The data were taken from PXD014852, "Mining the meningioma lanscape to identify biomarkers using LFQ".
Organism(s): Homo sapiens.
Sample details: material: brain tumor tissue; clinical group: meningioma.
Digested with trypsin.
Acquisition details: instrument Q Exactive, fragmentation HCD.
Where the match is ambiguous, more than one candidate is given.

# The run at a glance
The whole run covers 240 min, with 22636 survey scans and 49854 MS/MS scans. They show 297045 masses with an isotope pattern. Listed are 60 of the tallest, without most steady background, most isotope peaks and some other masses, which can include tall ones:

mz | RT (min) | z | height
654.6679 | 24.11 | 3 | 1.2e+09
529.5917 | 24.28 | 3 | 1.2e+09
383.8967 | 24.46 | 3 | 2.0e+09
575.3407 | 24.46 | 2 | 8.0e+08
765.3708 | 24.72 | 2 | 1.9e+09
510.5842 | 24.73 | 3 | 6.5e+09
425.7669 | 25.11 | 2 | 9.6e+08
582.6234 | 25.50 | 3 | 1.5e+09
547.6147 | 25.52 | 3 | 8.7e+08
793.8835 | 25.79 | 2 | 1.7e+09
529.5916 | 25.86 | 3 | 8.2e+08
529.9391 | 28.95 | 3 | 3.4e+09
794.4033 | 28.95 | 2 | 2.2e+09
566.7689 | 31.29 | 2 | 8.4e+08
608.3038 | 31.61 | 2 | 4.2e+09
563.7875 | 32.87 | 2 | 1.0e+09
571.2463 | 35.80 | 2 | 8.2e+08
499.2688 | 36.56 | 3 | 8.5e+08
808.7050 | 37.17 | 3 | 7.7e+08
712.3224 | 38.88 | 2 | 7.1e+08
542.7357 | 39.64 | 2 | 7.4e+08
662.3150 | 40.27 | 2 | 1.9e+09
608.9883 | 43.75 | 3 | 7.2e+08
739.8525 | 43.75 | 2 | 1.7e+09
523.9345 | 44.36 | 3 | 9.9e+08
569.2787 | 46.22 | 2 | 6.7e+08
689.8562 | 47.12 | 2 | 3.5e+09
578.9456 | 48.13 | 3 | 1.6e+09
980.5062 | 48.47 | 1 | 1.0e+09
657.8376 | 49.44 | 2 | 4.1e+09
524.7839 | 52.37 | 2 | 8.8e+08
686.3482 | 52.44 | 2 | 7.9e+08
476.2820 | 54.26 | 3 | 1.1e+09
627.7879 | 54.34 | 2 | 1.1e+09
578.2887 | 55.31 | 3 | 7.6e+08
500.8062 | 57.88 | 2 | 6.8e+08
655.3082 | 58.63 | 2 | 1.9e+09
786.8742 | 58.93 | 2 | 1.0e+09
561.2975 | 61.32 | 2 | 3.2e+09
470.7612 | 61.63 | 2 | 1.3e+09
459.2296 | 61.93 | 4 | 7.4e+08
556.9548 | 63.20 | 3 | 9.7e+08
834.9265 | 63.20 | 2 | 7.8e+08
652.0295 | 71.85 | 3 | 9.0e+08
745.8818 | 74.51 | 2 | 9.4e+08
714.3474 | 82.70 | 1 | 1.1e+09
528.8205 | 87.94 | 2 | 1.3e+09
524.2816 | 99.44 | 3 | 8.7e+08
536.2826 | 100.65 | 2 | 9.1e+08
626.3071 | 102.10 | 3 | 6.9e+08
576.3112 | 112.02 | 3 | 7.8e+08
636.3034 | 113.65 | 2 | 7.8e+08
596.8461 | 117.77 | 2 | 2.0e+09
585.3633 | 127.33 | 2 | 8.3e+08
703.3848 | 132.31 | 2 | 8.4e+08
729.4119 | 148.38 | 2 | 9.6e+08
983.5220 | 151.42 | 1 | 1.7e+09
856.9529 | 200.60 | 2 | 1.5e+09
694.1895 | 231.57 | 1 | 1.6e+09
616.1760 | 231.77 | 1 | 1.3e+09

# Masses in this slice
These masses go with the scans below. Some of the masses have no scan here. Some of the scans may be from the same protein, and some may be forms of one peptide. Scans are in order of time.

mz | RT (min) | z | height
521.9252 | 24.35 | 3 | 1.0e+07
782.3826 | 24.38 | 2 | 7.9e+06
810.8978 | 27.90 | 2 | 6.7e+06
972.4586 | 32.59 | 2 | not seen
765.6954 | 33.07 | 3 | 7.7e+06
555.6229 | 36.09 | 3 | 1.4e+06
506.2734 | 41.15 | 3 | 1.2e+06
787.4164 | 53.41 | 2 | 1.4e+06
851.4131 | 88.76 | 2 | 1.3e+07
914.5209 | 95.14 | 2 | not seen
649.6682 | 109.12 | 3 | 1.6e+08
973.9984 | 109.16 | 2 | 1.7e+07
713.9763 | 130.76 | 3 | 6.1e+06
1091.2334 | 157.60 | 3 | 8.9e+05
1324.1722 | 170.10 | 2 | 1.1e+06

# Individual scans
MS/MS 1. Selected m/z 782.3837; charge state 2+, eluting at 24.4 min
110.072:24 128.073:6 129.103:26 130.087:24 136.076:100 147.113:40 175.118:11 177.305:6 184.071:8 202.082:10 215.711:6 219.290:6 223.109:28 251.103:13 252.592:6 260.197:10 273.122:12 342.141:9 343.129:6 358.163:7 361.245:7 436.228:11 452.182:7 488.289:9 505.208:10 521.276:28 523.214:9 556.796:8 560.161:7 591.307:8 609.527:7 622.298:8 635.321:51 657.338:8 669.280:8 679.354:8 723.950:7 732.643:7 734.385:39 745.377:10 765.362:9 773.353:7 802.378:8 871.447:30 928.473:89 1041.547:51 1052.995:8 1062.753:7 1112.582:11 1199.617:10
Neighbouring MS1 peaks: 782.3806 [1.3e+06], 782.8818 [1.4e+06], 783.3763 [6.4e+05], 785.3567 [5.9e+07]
Explained peaks: 147.113 [y1+ +K], 260.197 [y2+ +I], 361.245 [y3+ +T], 521.276 [y4+ +C[+57.0215]], 635.321 [y5+ +N], 734.385 [y6+ +V], 871.447 [y7+ +H], 436.228 [y7++], 928.473 [y8+ +G], 1041.547 [y9+ +L], 1112.582 [y10+ +A], 556.796 [y10++], 1199.617 [y11+ +S], 657.338 [y12++ +N], 251.103 [b2+ +YS], 452.182 [b4+ +NS], 523.214 [b5+ +A], 129.103 [y1-H2O+], 130.087 [y1-NH3+], 591.307 [y11-H2O++], 505.208 [b5-H2O+], 223.109 [a2+], 184.071 [SN-H2O internal], 202.082 [SN internal], 273.122 [NSA internal], 110.072 [H immonium], 136.076 [Y immonium]
Top hit: YSNSALGHVNC[+57.0215]TIK
Confidence in the match: firm

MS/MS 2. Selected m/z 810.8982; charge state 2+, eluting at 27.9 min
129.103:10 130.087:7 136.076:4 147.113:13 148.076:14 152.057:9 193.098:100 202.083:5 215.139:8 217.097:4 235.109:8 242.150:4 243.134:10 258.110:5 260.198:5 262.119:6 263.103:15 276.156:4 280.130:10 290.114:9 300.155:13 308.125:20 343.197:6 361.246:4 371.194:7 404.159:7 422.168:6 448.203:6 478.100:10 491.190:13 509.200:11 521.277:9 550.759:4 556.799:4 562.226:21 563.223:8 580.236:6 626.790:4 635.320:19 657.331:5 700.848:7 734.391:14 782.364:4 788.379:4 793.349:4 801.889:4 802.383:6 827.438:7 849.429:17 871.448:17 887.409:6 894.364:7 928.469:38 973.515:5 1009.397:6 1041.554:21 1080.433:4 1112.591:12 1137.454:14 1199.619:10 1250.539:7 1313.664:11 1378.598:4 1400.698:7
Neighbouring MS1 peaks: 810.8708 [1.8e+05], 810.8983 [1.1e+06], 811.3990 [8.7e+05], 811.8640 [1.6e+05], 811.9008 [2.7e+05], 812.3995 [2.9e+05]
Relative to scan 1, this peptide measures about 57.03 Da heavier. Shared peaks include scan 1's y6+, y7+, y8+, y9+, y10+, y10++, y11+ and y12++. Shifted by that mass: scan 1's b2+ to 308.125, b4+ to 509.200, b5+ to 580.236.
Explained peaks: 147.113 [y1+ +K], 260.198 [y2+ +I], 361.246 [y3+ +T], 521.277 [y4+ +C[+57.0215]], 635.320 [y5+ +N], 734.391 [y6+ +V], 871.448 [y7+ +H], 928.469 [y8+ +G], 1041.554 [y9+ +L], 1112.591 [y10+ +A], 556.799 [y10++], 1199.619 [y11+ +S], 1313.664 [y12+ +N], 657.331 [y12++], 1400.698 [y13+ +S], 700.848 [y13++], 308.125 [b2+ +[+57.0215]-YS], 422.168 [b3+ +N], 509.200 [b4+ +S], 580.236 [b5+ +A], 887.409 [b8+ +LGH], 550.759 [b10++ +VN], 129.103 [y1-H2O+], 130.087 [y1-NH3+], 290.114 [b2-H2O+], 404.159 [b3-H2O+], 491.190 [b4-H2O+], 562.226 [b5-H2O+], 193.098 [a1+], 280.130 [a2+], 801.889 [parent-H2O++], 802.383 [parent-NH3++], 202.083 [SN internal], 215.139 [TI internal], 242.150 [ALG internal], 136.076 [Y immonium]
Top hit: [+57.0215]-YSNSALGHVNC[+57.0215]TIK
Confidence in the match: good

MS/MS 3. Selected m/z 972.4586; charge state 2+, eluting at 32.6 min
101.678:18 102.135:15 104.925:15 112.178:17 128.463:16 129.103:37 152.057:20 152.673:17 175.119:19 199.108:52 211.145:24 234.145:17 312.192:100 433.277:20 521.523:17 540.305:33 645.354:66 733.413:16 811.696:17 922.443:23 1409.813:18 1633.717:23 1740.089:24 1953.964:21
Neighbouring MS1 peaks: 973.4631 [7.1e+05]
Explained peaks: 234.145 [y2+ +SK], 433.277 [y4+ +KA], 645.354 [y6+ +PD], 199.108 [b2+ +TP], 312.192 [b3+ +L], 540.305 [b5+ +LD], 129.103 [y1-H2O+], 211.145 [PL internal]
Top hit: TPLLDEEEEENPDKASK
Confidence in the match: good

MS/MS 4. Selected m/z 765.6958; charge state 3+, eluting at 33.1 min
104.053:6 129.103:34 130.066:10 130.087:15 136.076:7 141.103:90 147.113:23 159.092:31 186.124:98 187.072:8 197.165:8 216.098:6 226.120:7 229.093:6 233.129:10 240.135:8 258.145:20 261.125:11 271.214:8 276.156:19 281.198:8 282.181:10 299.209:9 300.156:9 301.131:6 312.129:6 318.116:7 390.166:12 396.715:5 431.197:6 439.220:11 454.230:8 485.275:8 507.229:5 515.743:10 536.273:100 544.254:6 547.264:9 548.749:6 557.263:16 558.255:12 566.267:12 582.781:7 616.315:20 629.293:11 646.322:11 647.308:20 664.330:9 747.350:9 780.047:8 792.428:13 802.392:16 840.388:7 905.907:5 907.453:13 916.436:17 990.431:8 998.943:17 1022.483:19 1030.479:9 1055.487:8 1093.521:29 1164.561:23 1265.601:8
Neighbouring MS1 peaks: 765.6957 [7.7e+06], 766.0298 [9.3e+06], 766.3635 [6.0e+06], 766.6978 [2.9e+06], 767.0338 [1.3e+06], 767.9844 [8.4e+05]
Explained peaks: 147.113 [y1+ +K], 276.156 [y2+ +E], 439.220 [y3+ +Y], 536.273 [y4+ +P], 664.330 [y5+ +Q], 792.428 [y6+ +K], 396.715 [y6++], 907.453 [y7+ +D], 454.230 [y7++], 1022.483 [y8+ +D], 1093.521 [y9+ +A], 547.264 [y9++], 1164.561 [y10+ +A], 582.781 [y10++], 1265.601 [y11+ +T], 747.350 [y13++ +NN], 840.388 [y14++ +W], 905.907 [y15++ +M], 998.943 [y17++ +GE], 1055.487 [y18++ +L], 186.124 [b1+ +[+57.0215]-K], 299.209 [b2+ +L], 485.275 [b4+ +GE], 616.315 [b5+ +M], 802.392 [b6+ +W], 916.436 [b7+ +N], 1030.479 [b8+ +N], 515.743 [b8++], 566.267 [b9++ +T], 129.103 [y1-H2O+], 130.087 [y1-NH3+], 258.145 [y2-H2O+], 646.322 [y5-H2O+], 647.308 [y5-NH3+], 990.431 [y17-NH3++], 281.198 [b2-H2O+], 282.181 [b2-NH3+], 141.103 [b2-H2O++], 507.229 [b8-NH3++], 557.263 [b9-H2O++], 271.214 [a2+], 187.072 [GE internal], 216.098 [NT internal], 226.120 [QP internal], 229.093 [NN internal], 233.129 [PY-CO internal], 261.125 [PY internal], 300.156 [LGE internal], 301.131 [WN internal], 390.166 [PYE internal], 431.197 [LGEM internal], 104.053 [M immonium], 136.076 [Y immonium], 159.092 [W immonium]
Top hit: [+57.0215]-KLGEMWNNTAADDKQPYEK
Confidence in the match: good

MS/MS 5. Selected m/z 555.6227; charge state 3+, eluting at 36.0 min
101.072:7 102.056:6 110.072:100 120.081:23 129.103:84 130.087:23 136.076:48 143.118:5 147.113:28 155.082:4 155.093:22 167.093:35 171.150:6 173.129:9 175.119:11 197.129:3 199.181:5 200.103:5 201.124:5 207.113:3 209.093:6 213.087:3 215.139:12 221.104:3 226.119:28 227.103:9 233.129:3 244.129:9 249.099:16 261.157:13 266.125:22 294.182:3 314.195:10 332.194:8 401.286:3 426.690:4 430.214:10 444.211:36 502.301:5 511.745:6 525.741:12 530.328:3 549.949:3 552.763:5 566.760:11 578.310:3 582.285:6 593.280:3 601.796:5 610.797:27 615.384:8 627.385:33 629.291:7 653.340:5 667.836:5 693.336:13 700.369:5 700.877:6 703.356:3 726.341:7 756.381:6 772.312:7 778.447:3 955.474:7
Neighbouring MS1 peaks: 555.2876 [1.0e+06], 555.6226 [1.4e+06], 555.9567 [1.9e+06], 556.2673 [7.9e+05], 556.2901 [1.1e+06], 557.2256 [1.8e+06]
Explained peaks: 147.113 [y1+ +K], 261.157 [y2+ +N], 332.194 [y3+ +A], 502.301 [y5+ +GL], 615.384 [y6+ +L], 778.447 [y7+ +Y], 700.369 [y12++], 266.125 [b2+ +HQ], 578.310 [b5+ +AQI], 693.336 [b6+ +D], 444.211 [b7++ +H[+57.0215]], 525.741 [b8++ +Y], 582.285 [b9++ +L], 610.797 [b10++ +G], 129.103 [y1-H2O+], 130.087 [y1-NH3+], 244.129 [y2-NH3+], 249.099 [b2-NH3+], 601.796 [b10-H2O++], 549.949 [parent-NH3+++], 200.103 [QA internal], 101.072 [Q immonium], 110.072 [H immonium], 136.076 [Y immonium], 700.877 [y12++ M+1]
Top hit: HQAQIDH[+57.0215]YLGLANK
Confidence in the match: good

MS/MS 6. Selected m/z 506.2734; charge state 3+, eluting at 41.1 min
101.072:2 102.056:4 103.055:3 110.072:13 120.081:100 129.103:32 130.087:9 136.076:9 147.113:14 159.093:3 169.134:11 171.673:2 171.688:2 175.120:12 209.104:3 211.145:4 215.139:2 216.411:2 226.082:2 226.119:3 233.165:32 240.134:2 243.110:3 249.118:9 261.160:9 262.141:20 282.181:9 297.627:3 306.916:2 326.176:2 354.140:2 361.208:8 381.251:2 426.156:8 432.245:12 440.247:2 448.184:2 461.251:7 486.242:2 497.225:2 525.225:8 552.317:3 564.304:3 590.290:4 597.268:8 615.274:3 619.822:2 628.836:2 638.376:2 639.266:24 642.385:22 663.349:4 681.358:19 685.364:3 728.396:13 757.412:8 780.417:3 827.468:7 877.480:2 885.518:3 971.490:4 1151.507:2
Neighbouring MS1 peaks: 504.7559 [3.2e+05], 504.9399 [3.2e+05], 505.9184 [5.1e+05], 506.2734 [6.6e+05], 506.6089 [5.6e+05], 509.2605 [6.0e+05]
Explained peaks: 147.113 [y1+ +K], 262.141 [y2+ +D], 361.208 [y3+ +V], 432.245 [y4+ +A], 642.385 [y6+ +PL], 757.412 [y7+ +D], 885.518 [y8+ +K], 564.304 [y10++ +NQ], 628.836 [y11++ +E], 685.364 [y12++ +L], 261.160 [b2+ +FL], 129.103 [y1-H2O+], 130.087 [y1-NH3+], 486.242 [b4-H2O+], 615.274 [b5-NH3+], 619.822 [b11-NH3++], 233.165 [a2+], 211.145 [PL internal], 243.110 [NQ internal], 282.181 [PLA internal], 381.251 [PLAV internal], 101.072 [Q immonium], 102.056 [E immonium], 120.081 [F immonium]
Top hit: FLENQKDPLAVDK
Confidence in the match: firm

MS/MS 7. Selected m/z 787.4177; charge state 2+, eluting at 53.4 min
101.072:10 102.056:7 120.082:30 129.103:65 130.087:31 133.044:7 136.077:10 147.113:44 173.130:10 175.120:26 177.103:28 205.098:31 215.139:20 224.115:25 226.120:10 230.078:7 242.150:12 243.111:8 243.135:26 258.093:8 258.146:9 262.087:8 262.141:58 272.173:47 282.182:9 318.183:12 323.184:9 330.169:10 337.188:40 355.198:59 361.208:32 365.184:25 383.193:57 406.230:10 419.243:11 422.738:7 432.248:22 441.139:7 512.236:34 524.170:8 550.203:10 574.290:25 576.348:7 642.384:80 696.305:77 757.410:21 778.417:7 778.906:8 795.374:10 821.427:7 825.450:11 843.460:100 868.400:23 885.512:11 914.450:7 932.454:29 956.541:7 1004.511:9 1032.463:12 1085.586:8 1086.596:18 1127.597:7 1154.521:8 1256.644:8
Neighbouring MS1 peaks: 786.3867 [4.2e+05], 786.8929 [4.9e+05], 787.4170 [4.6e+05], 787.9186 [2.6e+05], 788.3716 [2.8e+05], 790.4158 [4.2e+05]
Against scan 6, the neutral mass is about 57.02 Da heavier. Shared peaks include scan 6's y1+, y2+, y3+, y4+, y6+, y7+ and y8+. Moved by the same mass: scan 6's b2+ to 318.183 (b3+ here).
Explained peaks: 147.113 [y1+ +K], 262.141 [y2+ +D], 361.208 [y3+ +V], 432.248 [y4+ +A], 642.384 [y6+ +PL], 757.410 [y7+ +D], 885.512 [y8+ +K], 1127.597 [y10+ +NQ], 1256.644 [y11+ +E], 205.098 [b2+ +GF], 318.183 [b3+ +L], 932.454 [b8+], 129.103 [y1-H2O+], 130.087 [y1-NH3+], 914.450 [b8-H2O+], 177.103 [a2+], 778.417 [parent-H2O++], 778.906 [parent-NH3++], 282.182 [PLA internal], 101.072 [Q immonium], 102.056 [E immonium], 120.082 [F immonium]
Top hit: GFLENQKDPLAVDK
Confidence in the match: firm

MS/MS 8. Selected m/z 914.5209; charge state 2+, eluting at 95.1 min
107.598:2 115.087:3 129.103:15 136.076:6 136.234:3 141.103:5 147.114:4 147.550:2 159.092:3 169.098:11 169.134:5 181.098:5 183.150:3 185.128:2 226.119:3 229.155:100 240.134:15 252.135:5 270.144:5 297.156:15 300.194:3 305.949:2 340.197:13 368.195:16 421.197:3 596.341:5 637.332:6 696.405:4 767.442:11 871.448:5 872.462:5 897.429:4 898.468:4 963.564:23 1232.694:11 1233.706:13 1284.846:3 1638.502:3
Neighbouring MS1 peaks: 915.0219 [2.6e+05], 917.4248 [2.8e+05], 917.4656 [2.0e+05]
Explained peaks: 229.155 [y2+ +PL], 300.194 [y3+ +A], 596.341 [y7+], 696.405 [b8+], 767.442 [b9+ +A], 963.564 [b11+ +PV], 1232.694 [b14+ +PTA], 141.103 [PA-CO internal], 169.098 [PA internal], 226.119 [GAP internal], 240.134 [PAA internal], 252.135 [PTA-H2O internal], 270.144 [PTA internal], 297.156 [PAAG internal], 368.195 [PAAGA internal], 1233.706 [b14+ M+1]
Top hit: KPAAGLSAAPVPTAPAAGAPL
Confidence in the match: good

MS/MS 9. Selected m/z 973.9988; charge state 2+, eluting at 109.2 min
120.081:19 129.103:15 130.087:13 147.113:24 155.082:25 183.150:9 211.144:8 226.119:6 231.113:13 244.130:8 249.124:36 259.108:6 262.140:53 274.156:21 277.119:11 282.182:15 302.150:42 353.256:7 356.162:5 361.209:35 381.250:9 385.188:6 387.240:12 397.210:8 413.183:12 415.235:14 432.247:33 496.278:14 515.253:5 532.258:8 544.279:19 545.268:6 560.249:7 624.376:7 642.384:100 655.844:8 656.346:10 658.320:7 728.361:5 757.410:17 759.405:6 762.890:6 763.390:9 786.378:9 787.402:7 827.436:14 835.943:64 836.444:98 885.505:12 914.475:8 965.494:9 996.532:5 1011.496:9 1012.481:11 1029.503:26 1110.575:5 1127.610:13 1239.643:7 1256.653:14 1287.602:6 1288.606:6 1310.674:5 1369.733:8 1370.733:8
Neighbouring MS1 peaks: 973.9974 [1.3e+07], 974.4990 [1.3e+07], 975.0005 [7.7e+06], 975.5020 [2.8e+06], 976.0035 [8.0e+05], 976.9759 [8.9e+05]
Against scan 7, this peptide measures about 373.16 Da heavier. Shared peaks include scan 7's y2+, y3+, y4+, y6+, y7+, y8+, y10+ and y11+.
Explained peaks: 147.113 [y1+ +K], 262.140 [y2+ +D], 361.209 [y3+ +V], 432.247 [y4+ +A], 642.384 [y6+ +PL], 757.410 [y7+ +D], 885.505 [y8+ +K], 1127.610 [y10+ +NQ], 1256.653 [y11+ +E], 1369.733 [y12+ +L], 835.943 [y15++ +PGF], 277.119 [b2+ +EF], 129.103 [y1-H2O+], 130.087 [y1-NH3+], 244.130 [y2-H2O+], 624.376 [y6-H2O+], 996.532 [y9-NH3+], 1110.575 [y10-NH3+], 827.436 [y15-NH3++], 259.108 [b2-H2O+], 356.162 [b3-H2O+], 413.183 [b4-H2O+], 560.249 [b5-H2O+], 1287.602 [b11-H2O+], 249.124 [a2+], 965.494 [parent-NH3++], 155.082 [PG internal], 183.150 [PL-CO internal], 211.144 [PL internal], 282.182 [PLA internal], 302.150 [FPG internal], 381.250 [PLAV internal], 397.210 [DPLA internal], 415.235 [PGFL internal], 496.278 [PLAVD internal], 544.279 [PGFLE internal], 658.320 [PGFLEN internal], 120.081 [F immonium], 836.444 [y15++ M+1], 1288.606 [b11-H2O+ M+1], 1370.733 [y12+ M+1]
Top hit: EFPGFLENQKDPLAVDK
Confidence in the match: firm

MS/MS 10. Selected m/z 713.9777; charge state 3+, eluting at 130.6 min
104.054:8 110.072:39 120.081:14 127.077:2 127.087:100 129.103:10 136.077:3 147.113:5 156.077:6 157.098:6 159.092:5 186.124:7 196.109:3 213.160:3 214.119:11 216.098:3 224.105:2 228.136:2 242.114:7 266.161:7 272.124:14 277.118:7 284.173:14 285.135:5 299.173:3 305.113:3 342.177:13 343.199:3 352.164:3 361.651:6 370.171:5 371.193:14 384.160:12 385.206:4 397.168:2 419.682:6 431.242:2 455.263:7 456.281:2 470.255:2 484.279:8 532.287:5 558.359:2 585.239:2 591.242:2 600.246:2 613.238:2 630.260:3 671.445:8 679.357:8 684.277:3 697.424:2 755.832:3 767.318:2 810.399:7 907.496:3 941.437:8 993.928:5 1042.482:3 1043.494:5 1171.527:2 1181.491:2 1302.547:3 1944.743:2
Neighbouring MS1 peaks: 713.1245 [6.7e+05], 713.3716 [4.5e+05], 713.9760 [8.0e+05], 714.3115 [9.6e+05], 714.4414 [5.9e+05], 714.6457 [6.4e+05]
Explained peaks: 147.113 [y1+ +K], 284.173 [y2+ +H], 431.242 [y3+ +F], 532.287 [y4+ +T], 679.357 [y5+ +F], 810.399 [y6+ +M], 941.437 [y7+ +M], 1042.482 [y8+ +T], 1171.527 [y9+ +E], 1302.547 [y10+ +M], 755.832 [y12++ +HA], 242.114 [b2+ +[+57.0215]-PS], 370.171 [b3+ +Q], 630.260 [b5+ +ME], 767.318 [b6+ +H], 384.160 [b6++], 419.682 [b7++ +A], 600.246 [b10++ +MET], 129.103 [y1-H2O+], 266.161 [y2-H2O+], 224.105 [b2-H2O+], 352.164 [b3-H2O+], 613.238 [b5-NH3+], 1181.491 [b10-H2O+], 591.242 [b10-H2O++], 127.087 [a1+], 214.119 [a2+], 342.177 [a3+], 216.098 [SQ internal], 285.135 [FH internal], 104.054 [M immonium], 110.072 [H immonium], 120.081 [F immonium]
Top hit: [+57.0215]-PSQMEHAMETMMFTFHK
Confidence in the match: fair

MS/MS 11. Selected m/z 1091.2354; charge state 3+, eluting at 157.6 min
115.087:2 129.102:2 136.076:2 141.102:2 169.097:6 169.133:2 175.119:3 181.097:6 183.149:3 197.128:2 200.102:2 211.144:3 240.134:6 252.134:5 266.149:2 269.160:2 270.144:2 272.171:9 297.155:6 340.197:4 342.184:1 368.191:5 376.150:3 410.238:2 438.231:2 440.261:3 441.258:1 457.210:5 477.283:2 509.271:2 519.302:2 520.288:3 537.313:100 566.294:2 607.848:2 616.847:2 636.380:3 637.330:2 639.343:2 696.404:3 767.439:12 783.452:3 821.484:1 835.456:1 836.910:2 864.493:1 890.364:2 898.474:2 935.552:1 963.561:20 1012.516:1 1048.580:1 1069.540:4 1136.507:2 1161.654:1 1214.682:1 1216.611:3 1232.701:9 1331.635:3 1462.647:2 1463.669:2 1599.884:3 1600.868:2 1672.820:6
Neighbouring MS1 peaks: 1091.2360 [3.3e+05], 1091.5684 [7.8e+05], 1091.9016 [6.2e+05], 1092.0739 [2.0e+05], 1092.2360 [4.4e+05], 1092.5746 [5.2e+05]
Relative to scan 8, this peptide measures about 1443.66 Da heavier. The peaks in common include that scan's b8+, b9+, b11+ and b14+. Moved by the same mass: scan 8's y2+ to 1672.820 (y15+ here).
Explained peaks: 175.119 [y1+ +R], 272.171 [y2+ +P], 440.261 [y4+ +PA], 537.313 [y5+ +P], 269.160 [y5++], 636.380 [y6+ +V], 783.452 [y7+ +F], 898.474 [y8+ +D], 1012.516 [y9+ +N], 1069.540 [y10+ +G], 1216.611 [y11+ +F], 1331.635 [y12+ +D], 1672.820 [y15+ +PLM], 836.910 [y15++], 696.404 [b8+], 767.439 [b9+ +A], 864.493 [b10+ +P], 963.561 [b11+ +V], 1161.654 [b13+ +PT], 1232.701 [b14+ +A], 616.847 [b14++], 1599.884 [b19+], 520.288 [y5-NH3+], 1214.682 [b14-H2O+], 607.848 [b14-H2O++], 141.102 [PA-CO internal], 169.097 [PA internal], 169.133 [PV-CO internal], 183.149 [PL-CO internal], 197.128 [PV internal], 200.102 [AAG internal], 211.144 [PL internal], 240.134 [PAA internal], 252.134 [PTA-H2O internal], 266.149 [PPA internal], 270.144 [PTA internal], 297.155 [PAAG internal], 342.184 [PLM internal], 368.191 [PAAGA internal], 410.238 [PAAGL internal], 438.231 [PTAPA internal], 457.210 [PLMD internal], 509.271 [PTAPAA internal]
Top hit: KPAAGLSAAPVPTAPAAGAPLMDFGNDFVPPAPR
Confidence in the match: firm

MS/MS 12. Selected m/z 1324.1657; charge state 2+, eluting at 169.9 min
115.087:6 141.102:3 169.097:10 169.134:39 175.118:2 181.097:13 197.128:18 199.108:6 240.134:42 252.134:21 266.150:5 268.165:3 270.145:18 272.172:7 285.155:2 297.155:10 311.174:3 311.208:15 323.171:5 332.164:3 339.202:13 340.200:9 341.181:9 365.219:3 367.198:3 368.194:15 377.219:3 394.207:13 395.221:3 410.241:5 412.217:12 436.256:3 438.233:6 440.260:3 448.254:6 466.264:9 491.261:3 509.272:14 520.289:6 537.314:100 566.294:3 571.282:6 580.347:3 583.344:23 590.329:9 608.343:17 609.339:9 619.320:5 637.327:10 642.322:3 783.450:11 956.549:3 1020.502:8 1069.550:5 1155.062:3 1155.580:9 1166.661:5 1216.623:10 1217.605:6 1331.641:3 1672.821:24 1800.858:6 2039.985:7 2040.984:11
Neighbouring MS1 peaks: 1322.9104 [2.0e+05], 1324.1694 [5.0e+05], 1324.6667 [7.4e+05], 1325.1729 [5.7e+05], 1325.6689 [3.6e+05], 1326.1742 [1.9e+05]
Compared with scan 11, this peptide measures about 624.37 Da lighter. Shared peaks include scan 11's y1+, y2+, y4+, y7+, y10+, y11+, y12+ and y15+. Moved by the same mass: scan 11's b11+ to 339.202 (b4+ here), b14+ to 608.343 (b7+ here).
Explained peaks: 175.118 [y1+ +R], 272.172 [y2+ +P], 440.260 [y4+ +PA], 783.450 [y7+ +FVP], 1069.550 [y10+ +GND], 1216.623 [y11+ +F], 1331.641 [y12+ +D], 1672.821 [y15+ +PLM], 1800.858 [y17+ +GA], 2039.985 [y20+ +PAA], 1020.502 [y20++], 1155.062 [y23++ +PTA], 240.134 [b3+ +AAP], 339.202 [b4+ +V], 436.256 [b5+ +P], 537.314 [b6+ +T], 608.343 [b7+ +A], 520.289 [y5-NH3+], 590.329 [b7-H2O+], 115.087 [a2+], 311.208 [a4+], 580.347 [a7+], 141.102 [AP-CO internal], 169.097 [AP internal], 169.134 [PV-CO internal], 181.097 [PT-H2O internal], 197.128 [PV internal], 199.108 [PT internal], 252.134 [PTA-H2O internal], 266.150 [PPA internal], 268.165 [APV internal], 270.145 [PTA internal], 297.155 [PAAG internal], 311.174 [APAA internal], 341.181 [TAPA internal], 365.219 [APVP internal], 367.198 [PTAP internal], 368.194 [PAAGA internal], 438.233 [PTAPA internal], 466.264 [PVPTA internal], 509.272 [PTAPAA internal], 2040.984 [y20+ M+1]
Top hit: AAPVPTAPAAGAPLMDFGNDFVPPAPR
Confidence in the match: firm

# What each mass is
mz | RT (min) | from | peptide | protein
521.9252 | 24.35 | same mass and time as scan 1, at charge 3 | YSNSALGHVNC[+57.0215]TIK | RTN4
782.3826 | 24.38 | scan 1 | YSNSALGHVNC[+57.0215]TIK | RTN4
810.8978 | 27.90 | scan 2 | [+57.0215]-YSNSALGHVNC[+57.0215]TIK | RTN4
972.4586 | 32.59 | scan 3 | TPLLDEEEEENPDKASK | ATP2B4
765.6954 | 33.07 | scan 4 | [+57.0215]-KLGEMWNNTAADDKQPYEK | HMGB1
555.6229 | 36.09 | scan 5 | HQAQIDH[+57.0215]YLGLANK | RTN4
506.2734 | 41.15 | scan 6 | FLENQKDPLAVDK | S100A10
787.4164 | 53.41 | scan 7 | GFLENQKDPLAVDK | S100A10
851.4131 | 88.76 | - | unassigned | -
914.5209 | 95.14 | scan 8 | KPAAGLSAAPVPTAPAAGAPL | RTN4
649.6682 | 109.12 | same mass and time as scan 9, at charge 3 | EFPGFLENQKDPLAVDK | S100A10
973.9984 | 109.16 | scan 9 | EFPGFLENQKDPLAVDK | S100A10
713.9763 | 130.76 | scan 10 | [+57.0215]-PSQMEHAMETMMFTFHK (uncertain) | S100A10, if the peptide is right
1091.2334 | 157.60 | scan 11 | KPAAGLSAAPVPTAPAAGAPLMDFGNDFVPPAPR | RTN4
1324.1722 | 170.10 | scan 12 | AAPVPTAPAAGAPLMDFGNDFVPPAPR | RTN4

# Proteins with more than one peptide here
- Scans 1, 2, 5, 8, 11 and 12: 5 peptides of Reticulon-4 (RTN4, Q9NQC3). These scans cover residues 58-91, 1091-1104 and 1158-1171 of its 1192 residues.
- Scans 6, 7 and 9: 3 peptides of Protein S100-A10 (S100A10, P60903). These scans cover residues 38-54 of its 97 residues. Scan 10 may belong here too.